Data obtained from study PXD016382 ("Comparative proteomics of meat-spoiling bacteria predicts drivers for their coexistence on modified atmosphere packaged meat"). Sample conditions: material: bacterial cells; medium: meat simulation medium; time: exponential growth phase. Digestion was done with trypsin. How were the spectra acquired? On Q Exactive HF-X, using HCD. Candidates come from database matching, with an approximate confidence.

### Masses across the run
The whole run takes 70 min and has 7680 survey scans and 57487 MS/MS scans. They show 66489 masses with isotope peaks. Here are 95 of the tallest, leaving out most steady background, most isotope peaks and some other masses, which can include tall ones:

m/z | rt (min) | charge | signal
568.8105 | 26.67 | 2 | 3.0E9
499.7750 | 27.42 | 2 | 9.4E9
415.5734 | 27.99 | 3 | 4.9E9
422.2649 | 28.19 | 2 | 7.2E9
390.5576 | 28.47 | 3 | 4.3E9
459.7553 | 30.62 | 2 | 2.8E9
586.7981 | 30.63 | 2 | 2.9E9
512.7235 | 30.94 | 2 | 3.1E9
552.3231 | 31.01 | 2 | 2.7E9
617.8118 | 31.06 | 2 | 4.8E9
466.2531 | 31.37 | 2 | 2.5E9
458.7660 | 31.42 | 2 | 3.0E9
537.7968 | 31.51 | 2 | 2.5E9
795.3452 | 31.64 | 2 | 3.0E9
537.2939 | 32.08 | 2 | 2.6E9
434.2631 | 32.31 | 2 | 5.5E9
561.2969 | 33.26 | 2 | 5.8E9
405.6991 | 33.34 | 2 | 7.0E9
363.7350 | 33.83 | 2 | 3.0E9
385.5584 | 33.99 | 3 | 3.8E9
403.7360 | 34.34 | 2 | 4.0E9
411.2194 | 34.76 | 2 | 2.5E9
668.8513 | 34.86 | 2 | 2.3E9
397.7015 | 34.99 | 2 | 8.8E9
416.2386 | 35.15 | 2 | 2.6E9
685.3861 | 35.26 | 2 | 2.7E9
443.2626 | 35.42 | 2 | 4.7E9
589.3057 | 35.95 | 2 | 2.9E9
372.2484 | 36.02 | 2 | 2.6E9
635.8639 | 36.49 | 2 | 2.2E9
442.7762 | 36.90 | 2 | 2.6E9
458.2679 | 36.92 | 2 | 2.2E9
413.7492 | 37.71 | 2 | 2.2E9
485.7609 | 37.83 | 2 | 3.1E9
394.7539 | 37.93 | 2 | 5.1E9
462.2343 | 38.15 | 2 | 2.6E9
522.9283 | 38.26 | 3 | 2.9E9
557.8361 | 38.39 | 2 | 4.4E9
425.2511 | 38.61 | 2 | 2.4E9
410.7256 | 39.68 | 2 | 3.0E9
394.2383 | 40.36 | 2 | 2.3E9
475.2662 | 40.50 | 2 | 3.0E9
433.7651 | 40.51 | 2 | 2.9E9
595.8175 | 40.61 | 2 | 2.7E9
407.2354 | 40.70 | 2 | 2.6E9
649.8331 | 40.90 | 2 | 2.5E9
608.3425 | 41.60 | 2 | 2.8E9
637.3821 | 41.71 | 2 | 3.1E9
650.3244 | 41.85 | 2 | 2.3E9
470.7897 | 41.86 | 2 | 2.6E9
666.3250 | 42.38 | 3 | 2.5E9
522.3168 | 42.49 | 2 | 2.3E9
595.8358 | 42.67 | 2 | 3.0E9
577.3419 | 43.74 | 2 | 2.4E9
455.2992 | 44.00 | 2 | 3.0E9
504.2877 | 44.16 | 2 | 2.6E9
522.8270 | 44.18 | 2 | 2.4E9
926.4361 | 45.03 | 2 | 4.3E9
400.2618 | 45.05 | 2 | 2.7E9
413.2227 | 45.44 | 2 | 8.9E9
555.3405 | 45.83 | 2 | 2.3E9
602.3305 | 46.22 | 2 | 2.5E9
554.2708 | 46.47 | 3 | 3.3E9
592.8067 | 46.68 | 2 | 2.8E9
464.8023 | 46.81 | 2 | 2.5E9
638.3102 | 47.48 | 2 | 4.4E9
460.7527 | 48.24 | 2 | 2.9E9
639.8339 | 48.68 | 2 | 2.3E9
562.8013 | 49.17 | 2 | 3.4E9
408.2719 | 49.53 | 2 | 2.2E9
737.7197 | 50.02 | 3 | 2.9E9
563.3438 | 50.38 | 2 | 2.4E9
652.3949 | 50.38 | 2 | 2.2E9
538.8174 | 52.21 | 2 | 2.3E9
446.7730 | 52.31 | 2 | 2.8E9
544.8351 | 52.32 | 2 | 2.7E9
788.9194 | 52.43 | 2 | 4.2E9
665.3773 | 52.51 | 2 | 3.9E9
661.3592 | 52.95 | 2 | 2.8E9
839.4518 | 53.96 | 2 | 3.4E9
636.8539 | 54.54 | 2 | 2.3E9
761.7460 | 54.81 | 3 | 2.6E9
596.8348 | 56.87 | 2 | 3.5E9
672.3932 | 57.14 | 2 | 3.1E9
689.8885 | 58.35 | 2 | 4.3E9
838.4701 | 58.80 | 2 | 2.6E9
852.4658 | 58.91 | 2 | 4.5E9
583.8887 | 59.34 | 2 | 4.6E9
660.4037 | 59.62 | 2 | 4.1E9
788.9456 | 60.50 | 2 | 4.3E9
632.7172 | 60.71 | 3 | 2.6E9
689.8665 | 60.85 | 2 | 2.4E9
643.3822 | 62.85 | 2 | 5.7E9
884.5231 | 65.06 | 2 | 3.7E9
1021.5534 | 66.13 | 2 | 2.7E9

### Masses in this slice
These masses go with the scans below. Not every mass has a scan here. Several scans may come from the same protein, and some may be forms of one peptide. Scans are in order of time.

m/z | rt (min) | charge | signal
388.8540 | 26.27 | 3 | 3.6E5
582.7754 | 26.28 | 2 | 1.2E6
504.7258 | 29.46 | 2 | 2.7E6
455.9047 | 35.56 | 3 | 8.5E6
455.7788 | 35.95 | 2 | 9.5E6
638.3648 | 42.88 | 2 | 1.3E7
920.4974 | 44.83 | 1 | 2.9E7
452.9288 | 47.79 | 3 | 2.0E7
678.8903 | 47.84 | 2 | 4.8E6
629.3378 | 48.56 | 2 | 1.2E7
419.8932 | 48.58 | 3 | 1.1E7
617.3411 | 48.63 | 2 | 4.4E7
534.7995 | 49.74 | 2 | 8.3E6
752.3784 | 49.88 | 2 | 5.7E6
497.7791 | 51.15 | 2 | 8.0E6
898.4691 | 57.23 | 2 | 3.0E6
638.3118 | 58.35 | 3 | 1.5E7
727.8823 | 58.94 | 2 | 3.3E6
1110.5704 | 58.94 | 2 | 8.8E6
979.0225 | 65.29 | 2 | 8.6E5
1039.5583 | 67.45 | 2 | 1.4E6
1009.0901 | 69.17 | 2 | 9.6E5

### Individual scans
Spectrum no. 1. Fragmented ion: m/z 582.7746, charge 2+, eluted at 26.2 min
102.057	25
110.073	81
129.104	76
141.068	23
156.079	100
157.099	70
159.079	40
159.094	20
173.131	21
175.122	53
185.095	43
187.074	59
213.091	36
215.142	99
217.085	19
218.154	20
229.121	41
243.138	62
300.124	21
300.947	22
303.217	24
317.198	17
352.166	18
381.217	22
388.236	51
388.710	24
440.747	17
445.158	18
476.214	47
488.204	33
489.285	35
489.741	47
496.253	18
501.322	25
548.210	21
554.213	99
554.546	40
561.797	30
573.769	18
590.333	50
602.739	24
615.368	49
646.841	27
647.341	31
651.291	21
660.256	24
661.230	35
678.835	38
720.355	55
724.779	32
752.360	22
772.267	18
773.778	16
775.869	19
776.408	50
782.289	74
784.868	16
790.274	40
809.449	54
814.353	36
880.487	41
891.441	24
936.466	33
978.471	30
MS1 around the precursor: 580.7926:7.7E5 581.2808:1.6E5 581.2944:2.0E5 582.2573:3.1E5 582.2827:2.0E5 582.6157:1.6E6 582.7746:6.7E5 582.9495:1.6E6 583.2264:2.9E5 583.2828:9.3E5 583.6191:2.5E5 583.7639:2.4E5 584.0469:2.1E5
Candidates:
- GESDWTGEKR (99%)
Source protein: LysR family transcriptional regulator (ccpC, A0A1D2JZU7)
Labelled peaks: {"E immonium": 102.057, "a2": 159.079, "W immonium": 159.094, "y1": 175.122, "b2": 187.074, "y2": 303.217, "y6 2+": 388.710, "y4": 489.285, "y8 2+": 489.741, "p-H2O 2+": 573.769, "y5": 590.333, "y6": 776.408, "y7": 891.441, "y8": 978.471}
Likely also present: IEM(ox)SM(ox)NQAGHNIAAAR, charge 3, m/z 582.62; its peaks: b2 243.138, y3 317.198, y4 388.236, y5 501.322, y6 615.368, y8 809.449, y9 880.487

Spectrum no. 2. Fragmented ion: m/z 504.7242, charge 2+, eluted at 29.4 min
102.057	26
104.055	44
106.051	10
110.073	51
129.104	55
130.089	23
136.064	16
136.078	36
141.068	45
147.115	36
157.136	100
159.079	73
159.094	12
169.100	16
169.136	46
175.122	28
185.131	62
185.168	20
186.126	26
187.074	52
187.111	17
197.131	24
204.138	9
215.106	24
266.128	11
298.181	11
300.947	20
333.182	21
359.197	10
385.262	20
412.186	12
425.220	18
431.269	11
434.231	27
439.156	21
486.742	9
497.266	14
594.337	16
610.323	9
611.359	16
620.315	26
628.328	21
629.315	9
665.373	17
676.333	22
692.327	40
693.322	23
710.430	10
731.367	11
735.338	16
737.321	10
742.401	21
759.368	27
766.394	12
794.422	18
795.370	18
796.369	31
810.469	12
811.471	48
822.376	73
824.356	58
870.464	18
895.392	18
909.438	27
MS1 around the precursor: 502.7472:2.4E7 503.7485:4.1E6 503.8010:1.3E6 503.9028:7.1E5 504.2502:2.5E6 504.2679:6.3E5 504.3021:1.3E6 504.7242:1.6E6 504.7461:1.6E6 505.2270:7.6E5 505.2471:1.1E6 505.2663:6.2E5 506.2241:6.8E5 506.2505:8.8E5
Against scan 1, the neutral mass is about 156.10 Da lighter. Recurring here: scan 1's b2. Shifted by that mass: that scan's y2 to 147.115 (y1 here), y4 to 333.182 (y3 here), y5 to 434.231 (y4 here), y6 to 620.315 (y5 here), y7 to 735.338 (y6 here).
Candidates:
- GESDWTGEK (99%)
Source protein: LysR family transcriptional regulator (ccpC, A0A1D2JZU7)
Labelled peaks: {"E immonium": 102.057, "y1-H2O": 129.104, "y1-NH3": 130.089, "y1": 147.115, "a2": 159.079, "W immonium": 159.094, "b2": 187.074, "y3": 333.182, "y4": 434.231, "y5": 620.315, "y6": 735.338, "y7": 822.376}

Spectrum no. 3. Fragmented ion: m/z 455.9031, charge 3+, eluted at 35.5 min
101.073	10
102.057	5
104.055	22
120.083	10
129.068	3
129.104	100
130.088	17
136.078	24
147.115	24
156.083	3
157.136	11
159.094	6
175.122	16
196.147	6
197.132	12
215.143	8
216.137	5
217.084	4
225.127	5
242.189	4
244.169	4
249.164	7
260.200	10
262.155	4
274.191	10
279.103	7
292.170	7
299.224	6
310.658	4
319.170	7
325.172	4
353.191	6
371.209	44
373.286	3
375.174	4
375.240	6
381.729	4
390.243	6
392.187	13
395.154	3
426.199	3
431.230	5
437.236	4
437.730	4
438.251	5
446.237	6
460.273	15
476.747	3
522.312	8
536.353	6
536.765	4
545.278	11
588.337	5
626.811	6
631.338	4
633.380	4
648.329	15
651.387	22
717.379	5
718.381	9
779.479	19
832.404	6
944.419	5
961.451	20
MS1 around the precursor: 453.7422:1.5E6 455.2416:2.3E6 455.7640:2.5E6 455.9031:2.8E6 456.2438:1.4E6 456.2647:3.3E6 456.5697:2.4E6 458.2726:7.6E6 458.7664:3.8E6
Candidates:
- IYKEDEQWVR (99%)
Source protein: Cof-type HAD-IIB family hydrolase (CNY62_08400, A0A1D2LX28)
Labelled peaks: {"Q immonium": 101.073, "E immonium": 102.057, "Y immonium": 136.078, "W immonium": 159.094, "y1": 175.122, "a2": 249.164, "y2": 274.191, "y3": 460.273, "y8-NH3 2+": 536.765, "y8 2+": 545.278, "y4": 588.337, "y9 2+": 626.811, "y5": 717.379, "y6": 832.404, "y7-NH3": 944.419, "y7": 961.451}

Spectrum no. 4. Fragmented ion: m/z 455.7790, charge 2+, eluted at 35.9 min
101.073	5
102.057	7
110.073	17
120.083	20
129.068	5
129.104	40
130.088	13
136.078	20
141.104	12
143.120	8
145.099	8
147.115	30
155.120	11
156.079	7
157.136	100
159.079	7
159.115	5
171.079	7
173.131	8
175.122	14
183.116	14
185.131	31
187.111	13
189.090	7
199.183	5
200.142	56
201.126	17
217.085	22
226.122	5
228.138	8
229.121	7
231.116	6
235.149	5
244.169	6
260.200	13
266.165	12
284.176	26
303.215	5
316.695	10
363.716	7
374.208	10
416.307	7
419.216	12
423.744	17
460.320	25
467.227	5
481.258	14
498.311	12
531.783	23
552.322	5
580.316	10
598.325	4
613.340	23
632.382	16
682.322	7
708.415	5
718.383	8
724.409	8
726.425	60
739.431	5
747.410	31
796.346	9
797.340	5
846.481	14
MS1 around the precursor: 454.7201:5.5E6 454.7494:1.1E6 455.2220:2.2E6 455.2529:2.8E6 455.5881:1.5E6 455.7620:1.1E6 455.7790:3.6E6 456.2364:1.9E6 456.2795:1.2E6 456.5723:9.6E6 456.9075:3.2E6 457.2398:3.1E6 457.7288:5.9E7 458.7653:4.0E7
Candidates:
- AILDTIHK (99%)
Source protein: GDSL family lipase (CNY62_10920, A0A1D2LG77)
Labelled peaks: {"H immonium": 110.073, "y1-H2O": 129.104, "y1-NH3": 130.088, "y1": 147.115, "a2": 157.136, "b2": 185.131, "y2-H2O": 266.165, "y2": 284.176, "y6 2+": 363.716, "y4": 498.311, "y5": 613.340, "y6-H2O": 708.415, "y6": 726.425}

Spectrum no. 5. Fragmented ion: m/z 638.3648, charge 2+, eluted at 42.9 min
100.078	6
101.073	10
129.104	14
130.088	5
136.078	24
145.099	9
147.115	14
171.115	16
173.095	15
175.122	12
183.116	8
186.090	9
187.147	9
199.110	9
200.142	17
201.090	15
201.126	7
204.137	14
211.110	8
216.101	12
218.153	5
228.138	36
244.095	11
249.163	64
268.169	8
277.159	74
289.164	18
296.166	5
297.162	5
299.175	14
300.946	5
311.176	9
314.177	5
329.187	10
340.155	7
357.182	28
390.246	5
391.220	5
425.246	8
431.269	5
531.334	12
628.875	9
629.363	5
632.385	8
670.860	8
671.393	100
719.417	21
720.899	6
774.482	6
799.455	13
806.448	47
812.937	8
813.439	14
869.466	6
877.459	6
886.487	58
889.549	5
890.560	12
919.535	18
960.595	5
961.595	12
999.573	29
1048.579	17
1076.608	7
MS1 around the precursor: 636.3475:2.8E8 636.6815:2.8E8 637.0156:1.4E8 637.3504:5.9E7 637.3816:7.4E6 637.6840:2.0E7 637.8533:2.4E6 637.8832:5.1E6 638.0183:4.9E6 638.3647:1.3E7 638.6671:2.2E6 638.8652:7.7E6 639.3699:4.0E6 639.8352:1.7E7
Candidates:
- LYISQPALSQR (95%)
Source protein: LysR family transcriptional regulator (ccpC, A0A1D2JZU7)
Labelled peaks: {"Q immonium": 101.073, "Y immonium": 136.078, "y1": 175.122, "a2": 249.163, "b2": 277.159, "QPA internal": 297.162, "ISQ-H2O internal": 311.176, "ISQ internal": 329.187, "b3": 390.246, "p-H2O 2+": 629.363, "y6": 671.393, "y7": 799.455, "y8-NH3": 869.466, "y8": 886.487, "y9": 999.573}

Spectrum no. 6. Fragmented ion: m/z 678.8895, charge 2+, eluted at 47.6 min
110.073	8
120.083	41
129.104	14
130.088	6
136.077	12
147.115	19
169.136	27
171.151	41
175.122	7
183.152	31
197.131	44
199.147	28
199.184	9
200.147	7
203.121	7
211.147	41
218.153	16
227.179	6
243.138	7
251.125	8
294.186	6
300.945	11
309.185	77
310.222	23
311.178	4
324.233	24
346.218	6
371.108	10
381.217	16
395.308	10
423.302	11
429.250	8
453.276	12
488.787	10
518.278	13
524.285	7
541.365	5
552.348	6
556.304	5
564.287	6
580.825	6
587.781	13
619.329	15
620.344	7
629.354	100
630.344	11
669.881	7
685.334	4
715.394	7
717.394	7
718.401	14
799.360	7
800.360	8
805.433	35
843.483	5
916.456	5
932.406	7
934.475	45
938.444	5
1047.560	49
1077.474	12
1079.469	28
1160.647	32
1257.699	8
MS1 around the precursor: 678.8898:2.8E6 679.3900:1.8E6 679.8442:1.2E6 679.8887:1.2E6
Candidates:
- VPLLESVTHYAK (99%)
Source protein: Orotidine 5'-phosphate decarboxylase (pyrF, A0A1D2LDZ6)
Labelled peaks: {"H immonium": 110.073, "y1-H2O": 129.104, "y1-NH3": 130.088, "Y immonium": 136.077, "y1": 147.115, "a2": 169.136, "PL-CO internal": 183.152, "b2": 197.131, "LL-CO internal": 199.184, "PL internal": 211.147, "y2": 218.153, "LL internal": 227.179, "LE internal": 243.138, "PLL internal": 324.233, "y3": 381.217, "a4": 395.308, "b4": 423.302, "PLLE internal": 453.276, "b9 2+": 488.787, "y4": 518.278, "y9 2+": 524.285, "b5": 552.348, "y10 2+": 580.825, "y5": 619.329, "y11-H2O 2+": 620.344, "y11 2+": 629.354, "p-H2O 2+": 669.881, "y6": 718.401, "y7": 805.433, "y8-H2O": 916.456, "y8": 934.475, "y9": 1047.560, "y10": 1160.647, "y11": 1257.699}

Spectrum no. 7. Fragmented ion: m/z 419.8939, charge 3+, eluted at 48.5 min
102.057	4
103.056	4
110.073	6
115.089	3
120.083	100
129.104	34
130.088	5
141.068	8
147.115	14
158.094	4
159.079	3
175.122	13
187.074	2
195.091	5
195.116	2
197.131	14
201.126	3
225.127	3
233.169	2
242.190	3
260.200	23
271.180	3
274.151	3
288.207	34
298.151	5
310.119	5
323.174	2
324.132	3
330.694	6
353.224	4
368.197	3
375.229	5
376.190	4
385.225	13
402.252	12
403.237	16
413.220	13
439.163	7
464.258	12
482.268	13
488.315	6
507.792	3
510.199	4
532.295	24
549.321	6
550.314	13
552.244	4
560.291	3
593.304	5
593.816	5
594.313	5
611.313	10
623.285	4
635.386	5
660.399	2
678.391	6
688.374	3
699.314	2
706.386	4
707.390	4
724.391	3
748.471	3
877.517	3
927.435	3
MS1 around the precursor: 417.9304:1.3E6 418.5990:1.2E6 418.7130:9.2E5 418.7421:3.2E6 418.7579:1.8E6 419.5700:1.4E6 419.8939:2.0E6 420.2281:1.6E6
Candidates:
- ADGHEIFLDLK (99%)
Source protein: Orotidine 5'-phosphate decarboxylase (pyrF, A0A1D2LDZ6)
Labelled peaks: {"E immonium": 102.057, "H immonium": 110.073, "F immonium": 120.083, "y1-H2O": 129.104, "y1-NH3": 130.088, "y1": 147.115, "a2": 159.079, "b2": 187.074, "y2-H2O": 242.190, "y2": 260.200, "DGH internal": 310.119, "y3": 375.229, "FLD internal": 376.190, "DGHE internal": 439.163, "y4": 488.315, "y8 2+": 507.792, "b5": 510.199, "y10 2+": 593.816, "y10 2+ M+1": 594.313, "b6": 623.285, "y5": 635.386, "y6": 748.471, "y7": 877.517}

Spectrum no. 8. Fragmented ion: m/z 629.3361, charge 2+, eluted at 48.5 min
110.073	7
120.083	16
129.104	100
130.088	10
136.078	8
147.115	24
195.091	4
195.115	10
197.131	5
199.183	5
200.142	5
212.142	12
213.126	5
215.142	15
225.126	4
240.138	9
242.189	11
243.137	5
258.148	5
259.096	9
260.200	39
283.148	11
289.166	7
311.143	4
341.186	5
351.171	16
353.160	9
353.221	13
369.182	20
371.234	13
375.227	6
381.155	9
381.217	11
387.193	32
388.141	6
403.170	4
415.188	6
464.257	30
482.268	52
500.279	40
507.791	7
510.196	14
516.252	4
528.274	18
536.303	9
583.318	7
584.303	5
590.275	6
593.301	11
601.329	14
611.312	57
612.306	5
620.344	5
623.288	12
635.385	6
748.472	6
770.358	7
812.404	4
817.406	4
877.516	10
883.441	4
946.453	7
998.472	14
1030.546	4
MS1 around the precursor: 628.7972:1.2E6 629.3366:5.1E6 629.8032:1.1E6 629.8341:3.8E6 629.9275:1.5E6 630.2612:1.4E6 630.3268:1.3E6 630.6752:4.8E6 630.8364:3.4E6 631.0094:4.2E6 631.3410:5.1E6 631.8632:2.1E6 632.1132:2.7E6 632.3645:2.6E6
Same neutral mass as scan 7, at another charge and at about the same time. Recurring here: scan 7's b6, y1, y2, y3, y5, y6, y7 and y8 2+.
Candidates:
- ADGHEIFLDLK (99%)
Source protein: Orotidine 5'-phosphate decarboxylase (pyrF, A0A1D2LDZ6)
Labelled peaks: {"H immonium": 110.073, "F immonium": 120.083, "y1-H2O": 129.104, "y1-NH3": 130.088, "y1": 147.115, "y2-H2O": 242.189, "y2": 260.200, "a4": 353.160, "y3": 375.227, "b4": 381.155, "y8 2+": 507.791, "b5": 510.196, "y9 2+": 536.303, "b6": 623.288, "y5": 635.385, "y6": 748.472, "b7": 770.358, "y7": 877.516, "b8": 883.441, "b9": 998.472}

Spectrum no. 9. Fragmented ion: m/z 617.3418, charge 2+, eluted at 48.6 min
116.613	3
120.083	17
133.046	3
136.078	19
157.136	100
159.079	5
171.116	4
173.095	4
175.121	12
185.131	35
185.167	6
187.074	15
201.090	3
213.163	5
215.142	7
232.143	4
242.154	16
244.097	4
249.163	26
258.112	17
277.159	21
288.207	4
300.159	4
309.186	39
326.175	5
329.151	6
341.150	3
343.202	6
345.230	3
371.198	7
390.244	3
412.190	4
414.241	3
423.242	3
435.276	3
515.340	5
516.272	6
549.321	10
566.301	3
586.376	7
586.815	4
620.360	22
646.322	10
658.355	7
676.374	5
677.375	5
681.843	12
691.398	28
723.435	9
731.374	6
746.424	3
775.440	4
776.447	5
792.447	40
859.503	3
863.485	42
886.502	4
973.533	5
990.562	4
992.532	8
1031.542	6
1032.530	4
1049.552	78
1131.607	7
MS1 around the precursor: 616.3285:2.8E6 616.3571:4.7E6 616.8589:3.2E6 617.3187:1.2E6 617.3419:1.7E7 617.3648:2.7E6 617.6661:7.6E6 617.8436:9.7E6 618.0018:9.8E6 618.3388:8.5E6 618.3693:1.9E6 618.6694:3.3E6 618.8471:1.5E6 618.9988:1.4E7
Candidates:
- AIGEATAANFLR (99%)
Source protein: Orotidine 5'-phosphate decarboxylase (pyrF, A0A1D2LDZ6)
Labelled peaks: {"F immonium": 120.083, "a2": 157.136, "GE-CO internal": 159.079, "IG internal": 171.116, "AT internal": 173.095, "y1": 175.121, "b2": 185.131, "GE internal": 187.074, "EA internal": 201.090, "b3": 242.154, "GEA internal": 258.112, "y2": 288.207, "IGE internal": 300.159, "a4": 343.202, "b4": 371.198, "y8-H2O 2+": 423.242, "y3": 435.276, "y10-H2O 2+": 516.272, "y4": 549.321, "y5": 620.360, "y6": 691.398, "y7": 792.447, "y8": 863.485, "y9": 992.532, "y10-H2O": 1031.542, "y10-NH3": 1032.530, "y10": 1049.552}

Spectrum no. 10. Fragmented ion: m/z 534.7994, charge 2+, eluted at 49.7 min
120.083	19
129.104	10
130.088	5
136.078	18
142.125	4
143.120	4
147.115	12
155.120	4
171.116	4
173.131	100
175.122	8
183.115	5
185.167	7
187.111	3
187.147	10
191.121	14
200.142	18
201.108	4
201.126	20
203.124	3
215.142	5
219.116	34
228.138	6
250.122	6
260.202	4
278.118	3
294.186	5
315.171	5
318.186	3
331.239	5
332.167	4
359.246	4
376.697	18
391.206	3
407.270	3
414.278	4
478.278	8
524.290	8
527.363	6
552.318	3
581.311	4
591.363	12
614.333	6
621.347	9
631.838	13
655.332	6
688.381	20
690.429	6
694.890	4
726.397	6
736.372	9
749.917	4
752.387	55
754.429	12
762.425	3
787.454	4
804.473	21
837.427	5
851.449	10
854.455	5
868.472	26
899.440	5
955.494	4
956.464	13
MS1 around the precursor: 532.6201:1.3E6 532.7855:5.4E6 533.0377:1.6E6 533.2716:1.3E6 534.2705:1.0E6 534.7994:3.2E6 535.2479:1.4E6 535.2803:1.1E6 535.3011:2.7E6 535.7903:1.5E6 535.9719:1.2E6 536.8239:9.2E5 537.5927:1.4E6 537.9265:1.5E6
Candidates:
- SLNYLM(ox)ALK (99%)
Source protein: Cof-type HAD-IIB family hydrolase (CNY62_08400, A0A1D2LX28)
Labelled peaks: {"y1-H2O": 129.104, "y1-NH3": 130.088, "Y immonium": 136.078, "y1": 147.115, "a2": 173.131, "b2-H2O": 183.115, "b2": 201.126, "y2": 260.202, "b3": 315.171, "y3": 331.239, "LM(ox)A internal": 332.167, "LNY internal": 391.206, "y4-CH4SO": 414.278, "y4": 478.278, "y5-CH4SO": 527.363, "y5": 591.363, "y6-CH4SO": 690.429, "y6": 754.429, "y7-CH4SO": 804.473, "y7-NH3": 851.449, "y7": 868.472}
Likely also present: LGYDFDIAR, charge 2, m/z 535.28; its peaks: b2 171.116, y1 175.122, y3 359.246, y5 621.347, y6 736.372, y7 899.440, y8 956.464

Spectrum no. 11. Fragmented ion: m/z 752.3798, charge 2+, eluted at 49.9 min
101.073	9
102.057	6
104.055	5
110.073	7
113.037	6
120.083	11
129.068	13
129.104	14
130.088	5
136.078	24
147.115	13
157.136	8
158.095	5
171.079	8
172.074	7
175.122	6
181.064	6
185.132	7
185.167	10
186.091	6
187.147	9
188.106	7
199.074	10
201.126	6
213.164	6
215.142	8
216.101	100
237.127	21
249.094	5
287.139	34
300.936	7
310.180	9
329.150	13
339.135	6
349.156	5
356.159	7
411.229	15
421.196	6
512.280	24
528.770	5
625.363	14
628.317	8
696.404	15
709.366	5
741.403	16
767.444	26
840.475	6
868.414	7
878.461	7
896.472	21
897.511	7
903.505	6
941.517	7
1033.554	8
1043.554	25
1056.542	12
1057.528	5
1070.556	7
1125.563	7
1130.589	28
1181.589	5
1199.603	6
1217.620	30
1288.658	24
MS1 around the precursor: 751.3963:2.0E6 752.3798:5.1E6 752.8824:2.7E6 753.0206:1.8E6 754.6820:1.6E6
Candidates:
- TNASSFEAALTTYK (99%)
Source protein: GDSL family lipase (CNY62_10920, A0A1D2LG77)
Labelled peaks: {"E immonium": 102.057, "F immonium": 120.083, "y1-H2O": 129.104, "y1-NH3": 130.088, "Y immonium": 136.078, "y1": 147.115, "AL-CO internal": 157.136, "NA-CO internal": 158.095, "AL internal": 185.132, "NA internal": 186.091, "LT-CO internal": 187.147, "a2": 188.106, "b2-NH3": 199.074, "LT internal": 215.142, "b2": 216.101, "b3": 287.139, "y2": 310.180, "b4-H2O": 356.159, "y3": 411.229, "y4": 512.280, "y5": 625.363, "y6": 696.404, "y7": 767.444, "y9": 1043.554, "y10": 1130.589, "y11-H2O": 1199.603, "y11": 1217.620, "y12": 1288.658}

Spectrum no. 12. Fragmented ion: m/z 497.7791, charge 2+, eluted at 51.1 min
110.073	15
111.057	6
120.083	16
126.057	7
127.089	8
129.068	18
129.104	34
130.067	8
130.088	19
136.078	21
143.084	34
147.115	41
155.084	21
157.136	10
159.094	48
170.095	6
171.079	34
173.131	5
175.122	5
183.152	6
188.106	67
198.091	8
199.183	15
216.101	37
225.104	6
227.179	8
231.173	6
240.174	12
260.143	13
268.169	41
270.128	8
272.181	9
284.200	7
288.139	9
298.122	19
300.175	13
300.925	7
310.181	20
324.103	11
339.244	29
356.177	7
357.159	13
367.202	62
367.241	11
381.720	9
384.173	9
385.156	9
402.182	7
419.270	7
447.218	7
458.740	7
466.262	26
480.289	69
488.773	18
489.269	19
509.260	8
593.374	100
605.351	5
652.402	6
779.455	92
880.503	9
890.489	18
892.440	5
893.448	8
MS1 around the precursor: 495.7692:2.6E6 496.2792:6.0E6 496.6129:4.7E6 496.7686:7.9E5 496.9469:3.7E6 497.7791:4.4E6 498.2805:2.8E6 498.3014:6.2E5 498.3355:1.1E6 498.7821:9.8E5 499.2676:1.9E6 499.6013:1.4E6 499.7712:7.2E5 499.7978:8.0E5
Candidates:
- NTWLLGYK (99%)
Source protein: LysR family transcriptional regulator (ccpC, A0A1D2JZU7)
Labelled peaks: {"y1-H2O": 129.104, "y1-NH3": 130.088, "Y immonium": 136.078, "y1": 147.115, "W immonium": 159.094, "a2": 188.106, "b2-H2O": 198.091, "LL-CO internal": 199.183, "b2": 216.101, "LL internal": 227.179, "TW-CO internal": 260.143, "TW-H2O internal": 270.128, "WL-CO internal": 272.181, "LLG internal": 284.200, "TW internal": 288.139, "WL internal": 300.175, "y2": 310.181, "y3": 367.202, "y6-NH3 2+": 381.720, "b3-H2O": 384.173, "b3-NH3": 385.156, "b3": 402.182, "y4": 480.289, "p-H2O 2+": 488.773, "p-NH3 2+": 489.269, "y5": 593.374, "y6": 779.455, "y7": 880.503}

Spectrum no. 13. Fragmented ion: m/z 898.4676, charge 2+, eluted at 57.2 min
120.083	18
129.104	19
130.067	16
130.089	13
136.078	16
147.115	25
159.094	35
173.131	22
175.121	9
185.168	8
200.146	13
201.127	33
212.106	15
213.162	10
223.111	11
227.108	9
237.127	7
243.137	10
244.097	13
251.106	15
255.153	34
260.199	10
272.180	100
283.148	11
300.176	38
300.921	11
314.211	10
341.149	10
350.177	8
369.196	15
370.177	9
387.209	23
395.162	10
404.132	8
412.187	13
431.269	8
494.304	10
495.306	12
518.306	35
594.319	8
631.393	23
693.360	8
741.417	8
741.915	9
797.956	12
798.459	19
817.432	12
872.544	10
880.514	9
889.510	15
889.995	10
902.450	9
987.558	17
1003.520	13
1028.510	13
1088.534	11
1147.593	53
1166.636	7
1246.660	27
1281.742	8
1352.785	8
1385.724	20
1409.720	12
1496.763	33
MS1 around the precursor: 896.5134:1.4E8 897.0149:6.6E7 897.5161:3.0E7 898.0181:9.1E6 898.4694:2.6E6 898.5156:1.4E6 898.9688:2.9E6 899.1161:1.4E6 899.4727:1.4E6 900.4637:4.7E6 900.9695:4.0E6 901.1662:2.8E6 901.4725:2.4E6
Candidates:
- WLSYVC(cam)DQIISNAVK (99%)
Source protein: histidine kinase (BTBSAS_10289, A0A1D2KC60)
Labelled peaks: {"y1-H2O": 129.104, "y1-NH3": 130.089, "Y immonium": 136.078, "y1": 147.115, "W immonium": 159.094, "a2": 272.180, "b2": 300.176, "IIS internal": 314.211, "SYV internal": 350.177, "b3-H2O": 369.196, "b3": 387.209, "C(cam)DQ internal": 404.132, "y4": 431.269, "y5": 518.306, "y6": 631.393, "y9": 987.558, "y10": 1147.593, "y11": 1246.660, "y12": 1409.720, "y13": 1496.763}

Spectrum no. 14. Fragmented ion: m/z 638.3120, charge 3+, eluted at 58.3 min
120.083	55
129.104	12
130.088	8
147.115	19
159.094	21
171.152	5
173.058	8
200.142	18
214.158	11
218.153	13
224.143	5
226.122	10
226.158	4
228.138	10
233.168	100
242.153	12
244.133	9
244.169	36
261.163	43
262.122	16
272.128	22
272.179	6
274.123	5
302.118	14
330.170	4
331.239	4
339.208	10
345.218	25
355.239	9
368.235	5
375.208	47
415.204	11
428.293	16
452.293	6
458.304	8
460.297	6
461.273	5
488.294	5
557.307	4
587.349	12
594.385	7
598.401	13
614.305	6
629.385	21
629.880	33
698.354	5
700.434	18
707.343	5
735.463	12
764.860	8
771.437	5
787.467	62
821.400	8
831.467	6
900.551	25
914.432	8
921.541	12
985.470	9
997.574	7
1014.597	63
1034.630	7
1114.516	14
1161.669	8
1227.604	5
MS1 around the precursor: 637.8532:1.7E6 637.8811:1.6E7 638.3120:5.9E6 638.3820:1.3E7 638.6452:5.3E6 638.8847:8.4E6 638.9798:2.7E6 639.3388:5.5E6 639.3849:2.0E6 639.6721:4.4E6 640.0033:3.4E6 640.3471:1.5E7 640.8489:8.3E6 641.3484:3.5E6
Candidates:
- DGVIDWIEASEHDDIAK (99%)
Source protein: Cof-type HAD-IIB family hydrolase (CNY62_08400, A0A1D2LX28)
Labelled peaks: {"y1-H2O": 129.104, "y1-NH3": 130.088, "y1": 147.115, "W immonium": 159.094, "b2": 173.058, "y2-H2O": 200.142, "y2": 218.153, "a3": 244.133, "b3": 272.128, "y3": 331.239, "y11 2+": 614.305, "y6": 698.354, "y12 2+": 707.343, "y13 2+": 764.860, "y14 2+": 821.400, "y8": 914.432, "y9": 985.470, "y10": 1114.516, "y11": 1227.604}
Likely also present: LFNLSLEITPK, charge 2, m/z 637.88; its peaks: y2 244.169, b2 261.163, y3 345.218, b3 375.208, y4 458.304, b4 488.294, y5 587.349, y6 700.434, y7 787.467, y8 900.551, y9 1014.597, y10 1161.669

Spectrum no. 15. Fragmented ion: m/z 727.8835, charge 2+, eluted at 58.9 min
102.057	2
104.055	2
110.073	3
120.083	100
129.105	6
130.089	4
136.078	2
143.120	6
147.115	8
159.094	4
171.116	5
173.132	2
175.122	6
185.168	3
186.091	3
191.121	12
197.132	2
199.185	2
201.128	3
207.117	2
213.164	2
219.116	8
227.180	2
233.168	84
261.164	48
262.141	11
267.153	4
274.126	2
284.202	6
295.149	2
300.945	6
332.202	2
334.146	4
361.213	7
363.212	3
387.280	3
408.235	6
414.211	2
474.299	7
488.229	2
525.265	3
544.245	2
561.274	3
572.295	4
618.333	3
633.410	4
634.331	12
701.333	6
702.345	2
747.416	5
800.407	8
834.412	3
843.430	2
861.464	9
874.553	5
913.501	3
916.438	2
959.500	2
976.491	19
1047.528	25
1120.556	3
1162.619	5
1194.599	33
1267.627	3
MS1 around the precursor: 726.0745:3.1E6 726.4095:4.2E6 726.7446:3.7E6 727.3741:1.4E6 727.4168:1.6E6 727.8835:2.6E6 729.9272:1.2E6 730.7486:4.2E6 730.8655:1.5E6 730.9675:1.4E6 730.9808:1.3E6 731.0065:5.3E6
Candidates:
- FLFADNLC(cam)LVDK (99%)
Source protein: LysR family transcriptional regulator (ccpC, A0A1D2JZU7)
Labelled peaks: {"F immonium": 120.083, "y1-H2O": 129.105, "y1-NH3": 130.089, "y1": 147.115, "LV-CO internal": 185.168, "FA-CO internal": 191.121, "LV internal": 213.164, "FA internal": 219.116, "a2": 233.168, "b2": 261.164, "y2": 262.141, "LC(cam) internal": 274.126, "LFA internal": 332.202, "FAD internal": 334.146, "y3": 361.213, "b3": 408.235, "y4": 474.299, "y5": 634.331, "y6": 747.416, "y7": 861.464, "y8": 976.491, "y9": 1047.528, "y10": 1194.599}

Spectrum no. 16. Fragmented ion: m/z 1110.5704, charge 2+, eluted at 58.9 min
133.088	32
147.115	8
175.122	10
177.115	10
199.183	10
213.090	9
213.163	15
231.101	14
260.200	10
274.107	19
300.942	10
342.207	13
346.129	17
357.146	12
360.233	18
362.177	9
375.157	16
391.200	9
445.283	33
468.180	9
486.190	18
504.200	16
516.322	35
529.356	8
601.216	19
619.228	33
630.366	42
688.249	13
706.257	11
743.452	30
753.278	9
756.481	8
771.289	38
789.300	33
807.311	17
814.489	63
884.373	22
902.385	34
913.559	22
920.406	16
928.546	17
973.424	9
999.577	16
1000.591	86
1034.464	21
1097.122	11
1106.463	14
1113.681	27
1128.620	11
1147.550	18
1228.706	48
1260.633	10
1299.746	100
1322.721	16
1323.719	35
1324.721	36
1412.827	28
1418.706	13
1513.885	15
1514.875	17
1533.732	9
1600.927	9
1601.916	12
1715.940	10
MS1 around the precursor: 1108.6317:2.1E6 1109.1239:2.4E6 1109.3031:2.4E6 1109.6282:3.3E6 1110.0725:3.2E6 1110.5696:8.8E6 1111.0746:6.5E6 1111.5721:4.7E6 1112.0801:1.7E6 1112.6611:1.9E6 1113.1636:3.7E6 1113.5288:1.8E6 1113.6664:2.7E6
Candidates:
- SGETEDSTIADISVALNAGQIK isolated at M+1 (90%)
Source protein: Enolase (eno, A0A1D2K5L8)
Labelled peaks: {"y1": 147.115, "ET-H2O internal": 213.090, "ET internal": 231.101, "y2": 260.200, "b3": 274.107, "TED internal": 346.129, "b4-H2O": 357.146, "b4": 375.157, "y4": 445.283, "b5-H2O": 486.190, "b5": 504.200, "y5": 516.322, "b6-H2O": 601.216, "b6": 619.228, "y6": 630.366, "b7-H2O": 688.249, "b7": 706.257, "y7": 743.452, "b8-H2O": 789.300, "b8": 807.311, "y8": 814.489, "b9-H2O": 902.385, "y9": 913.559, "b9": 920.406, "b10-H2O": 973.424, "y10": 1000.591, "b11": 1106.463, "y11": 1113.681, "y12": 1228.706, "y13": 1299.746, "y14": 1412.827, "y15": 1513.885, "y17": 1715.940}

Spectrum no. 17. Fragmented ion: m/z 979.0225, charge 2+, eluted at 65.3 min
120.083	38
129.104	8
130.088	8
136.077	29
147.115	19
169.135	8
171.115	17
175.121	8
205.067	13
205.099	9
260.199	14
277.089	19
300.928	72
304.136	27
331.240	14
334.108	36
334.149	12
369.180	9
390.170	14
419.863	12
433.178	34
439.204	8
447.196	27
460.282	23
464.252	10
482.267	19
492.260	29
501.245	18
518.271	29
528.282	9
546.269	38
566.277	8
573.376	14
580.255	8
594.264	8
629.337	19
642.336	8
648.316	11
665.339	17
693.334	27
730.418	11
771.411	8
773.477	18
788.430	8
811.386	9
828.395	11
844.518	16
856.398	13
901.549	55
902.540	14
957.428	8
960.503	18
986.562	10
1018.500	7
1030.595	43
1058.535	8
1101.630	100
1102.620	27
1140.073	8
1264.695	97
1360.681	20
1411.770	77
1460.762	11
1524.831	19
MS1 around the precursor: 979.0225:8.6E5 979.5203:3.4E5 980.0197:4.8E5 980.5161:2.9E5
Candidates:
- VGM(ox)ELFYAEGASLLEAIK (99%)
Source protein: Orotidine 5'-phosphate decarboxylase (pyrF, A0A1D2LDZ6)
Labelled peaks: {"F immonium": 120.083, "a2": 129.104, "y1-NH3": 130.088, "Y immonium": 136.077, "y1": 147.115, "GM(ox) internal": 205.067, "y2": 260.199, "M(ox)E internal": 277.089, "b3": 304.136, "y3": 331.240, "b4-CH4SO": 369.180, "b4": 433.178, "GM(ox)EL internal": 447.196, "y4": 460.282, "b5-CH4SO": 482.267, "a5": 518.271, "b5": 546.269, "y5": 573.376, "b6-CH4SO": 629.337, "a6": 665.339, "b6": 693.334, "y7": 773.477, "y8": 844.518, "b7": 856.398, "y9": 901.549, "y10": 1030.595, "y11": 1101.630, "y12": 1264.695, "y13": 1411.770, "y14": 1524.831}

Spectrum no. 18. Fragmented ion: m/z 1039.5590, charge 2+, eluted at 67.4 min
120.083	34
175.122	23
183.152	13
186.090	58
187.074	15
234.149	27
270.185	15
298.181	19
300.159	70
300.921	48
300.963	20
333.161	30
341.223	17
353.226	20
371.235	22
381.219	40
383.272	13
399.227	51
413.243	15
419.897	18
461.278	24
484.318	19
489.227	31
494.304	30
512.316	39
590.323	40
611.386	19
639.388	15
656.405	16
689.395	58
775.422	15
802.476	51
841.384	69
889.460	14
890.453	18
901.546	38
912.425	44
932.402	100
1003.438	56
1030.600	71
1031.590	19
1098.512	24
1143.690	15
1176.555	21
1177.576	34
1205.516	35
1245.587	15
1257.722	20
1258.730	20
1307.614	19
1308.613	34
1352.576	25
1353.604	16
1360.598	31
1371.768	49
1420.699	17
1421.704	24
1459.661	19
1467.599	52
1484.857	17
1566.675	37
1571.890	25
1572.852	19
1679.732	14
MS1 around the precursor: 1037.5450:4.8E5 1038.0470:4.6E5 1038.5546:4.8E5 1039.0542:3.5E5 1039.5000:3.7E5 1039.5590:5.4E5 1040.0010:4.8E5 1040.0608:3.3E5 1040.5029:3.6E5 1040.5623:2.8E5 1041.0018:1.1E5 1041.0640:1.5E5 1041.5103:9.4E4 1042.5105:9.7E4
Candidates:
- ANFSSSLNNIEVIVENISK (99%)
Source protein: Cof-type HAD-IIB family hydrolase (CNY62_08400, A0A1D2LX28)
Labelled peaks: {"F immonium": 120.083, "b2": 186.090, "y2": 234.149, "b3": 333.161, "y4": 461.278, "y5": 590.323, "y6": 689.395, "y7": 802.476, "y8": 901.546, "y9": 1030.600, "y10": 1143.690, "b11": 1177.576, "y11": 1257.722, "y11 M+1": 1258.730, "y12": 1371.768, "y13": 1484.857, "y14": 1571.890}

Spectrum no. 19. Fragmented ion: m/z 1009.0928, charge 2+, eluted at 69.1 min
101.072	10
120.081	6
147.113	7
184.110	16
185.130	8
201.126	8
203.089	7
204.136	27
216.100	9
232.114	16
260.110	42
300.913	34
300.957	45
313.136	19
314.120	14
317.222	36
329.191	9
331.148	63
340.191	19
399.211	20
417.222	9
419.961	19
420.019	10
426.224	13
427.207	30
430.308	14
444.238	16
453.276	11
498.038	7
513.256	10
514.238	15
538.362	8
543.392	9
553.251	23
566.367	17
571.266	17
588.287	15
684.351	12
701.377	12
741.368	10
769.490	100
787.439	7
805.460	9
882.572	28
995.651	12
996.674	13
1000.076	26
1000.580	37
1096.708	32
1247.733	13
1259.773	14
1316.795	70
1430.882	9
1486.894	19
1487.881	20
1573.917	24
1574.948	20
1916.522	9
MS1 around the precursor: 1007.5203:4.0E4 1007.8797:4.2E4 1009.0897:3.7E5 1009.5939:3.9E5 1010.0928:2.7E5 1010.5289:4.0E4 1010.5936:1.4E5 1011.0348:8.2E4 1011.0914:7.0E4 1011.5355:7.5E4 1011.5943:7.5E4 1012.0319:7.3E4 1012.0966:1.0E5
Candidates:
- QMALSGIGYTILPELIIGK (99%)
Source protein: LysR family transcriptional regulator (ccpC, A0A1D2JZU7)
Labelled peaks: {"a1": 101.072, "y1": 147.113, "AL internal": 185.130, "LS internal": 201.126, "MA internal": 203.089, "y2": 204.136, "a2": 232.114, "b2": 260.110, "b3-H2O": 313.136, "b3-NH3": 314.120, "y3": 317.222, "b3": 331.148, "LPE internal": 340.191, "b4-H2O": 426.224, "b4-NH3": 427.207, "y4": 430.308, "b4": 444.238, "ILPE internal": 453.276, "b5-H2O": 513.256, "b5-NH3": 514.238, "y5": 543.392, "b6-NH3": 571.266, "b6": 588.287, "b7-NH3": 684.351, "b7": 701.377, "b8-NH3": 741.368, "y7": 769.490, "y8": 882.572, "y9": 995.651, "p-H2O 2+": 1000.076, "p-NH3 2+": 1000.580, "y10": 1096.708, "y11": 1259.773, "y12": 1316.795, "y14": 1486.894, "y15": 1573.917}

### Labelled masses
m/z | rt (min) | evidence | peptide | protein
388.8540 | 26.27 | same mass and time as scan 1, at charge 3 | GESDWTGEKR | ccpC
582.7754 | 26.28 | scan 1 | GESDWTGEKR | ccpC
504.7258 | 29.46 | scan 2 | GESDWTGEK | ccpC
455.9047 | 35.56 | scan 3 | IYKEDEQWVR | Cof-type HAD-IIB family hydrolase (A0A1D2LX28)
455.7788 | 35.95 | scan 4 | AILDTIHK | GDSL family lipase (A0A1D2LG77)
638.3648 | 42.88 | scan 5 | LYISQPALSQR | ccpC
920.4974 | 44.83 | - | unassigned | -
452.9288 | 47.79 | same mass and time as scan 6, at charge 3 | VPLLESVTHYAK | pyrF
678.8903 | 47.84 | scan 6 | VPLLESVTHYAK | pyrF
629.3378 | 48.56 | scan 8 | ADGHEIFLDLK | pyrF
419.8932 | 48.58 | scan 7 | ADGHEIFLDLK | pyrF
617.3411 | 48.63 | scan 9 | AIGEATAANFLR | pyrF
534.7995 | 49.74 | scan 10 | SLNYLM(ox)ALK | Cof-type HAD-IIB family hydrolase (A0A1D2LX28)
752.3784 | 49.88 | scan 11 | TNASSFEAALTTYK | GDSL family lipase (A0A1D2LG77)
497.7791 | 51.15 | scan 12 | NTWLLGYK | ccpC
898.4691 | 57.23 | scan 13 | WLSYVC(cam)DQIISNAVK | histidine kinase (A0A1D2KC60)
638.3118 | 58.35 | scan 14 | DGVIDWIEASEHDDIAK | Cof-type HAD-IIB family hydrolase (A0A1D2LX28)
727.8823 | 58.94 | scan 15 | FLFADNLC(cam)LVDK | ccpC
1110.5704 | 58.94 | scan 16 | SGETEDSTIADISVALNAGQIK isolated at M+1 | eno
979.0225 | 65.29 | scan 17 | VGM(ox)ELFYAEGASLLEAIK | pyrF
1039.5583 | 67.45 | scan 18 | ANFSSSLNNIEVIVENISK | Cof-type HAD-IIB family hydrolase (A0A1D2LX28)
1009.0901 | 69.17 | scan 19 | QMALSGIGYTILPELIIGK | ccpC

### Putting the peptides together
- Scans 1, 2, 5, 12, 15 and 19: 6 peptides of LysR family transcriptional regulator (ccpC, A0A1D2JZU7). These scans cover residues 25-35, 148-169, 223-241 and 261-268 of its 296 residues.
- Scans 3, 10, 14 and 18: 4 peptides of Cof-type HAD-IIB family hydrolase (CNY62_08400, A0A1D2LX28). These scans cover residues 28-36, 116-125, 150-166 and 194-212 of its 285 residues.
- Scans 4 and 11: 2 peptides of GDSL family lipase (CNY62_10920, A0A1D2LG77). These scans cover residues 130-143 and 148-155 of its 245 residues.
- Scans 6, 7, 8, 9 and 17: 4 peptides of Orotidine 5'-phosphate decarboxylase (pyrF, A0A1D2LDZ6). These scans cover residues 32-60, 135-146 and 165-176 of its 238 residues.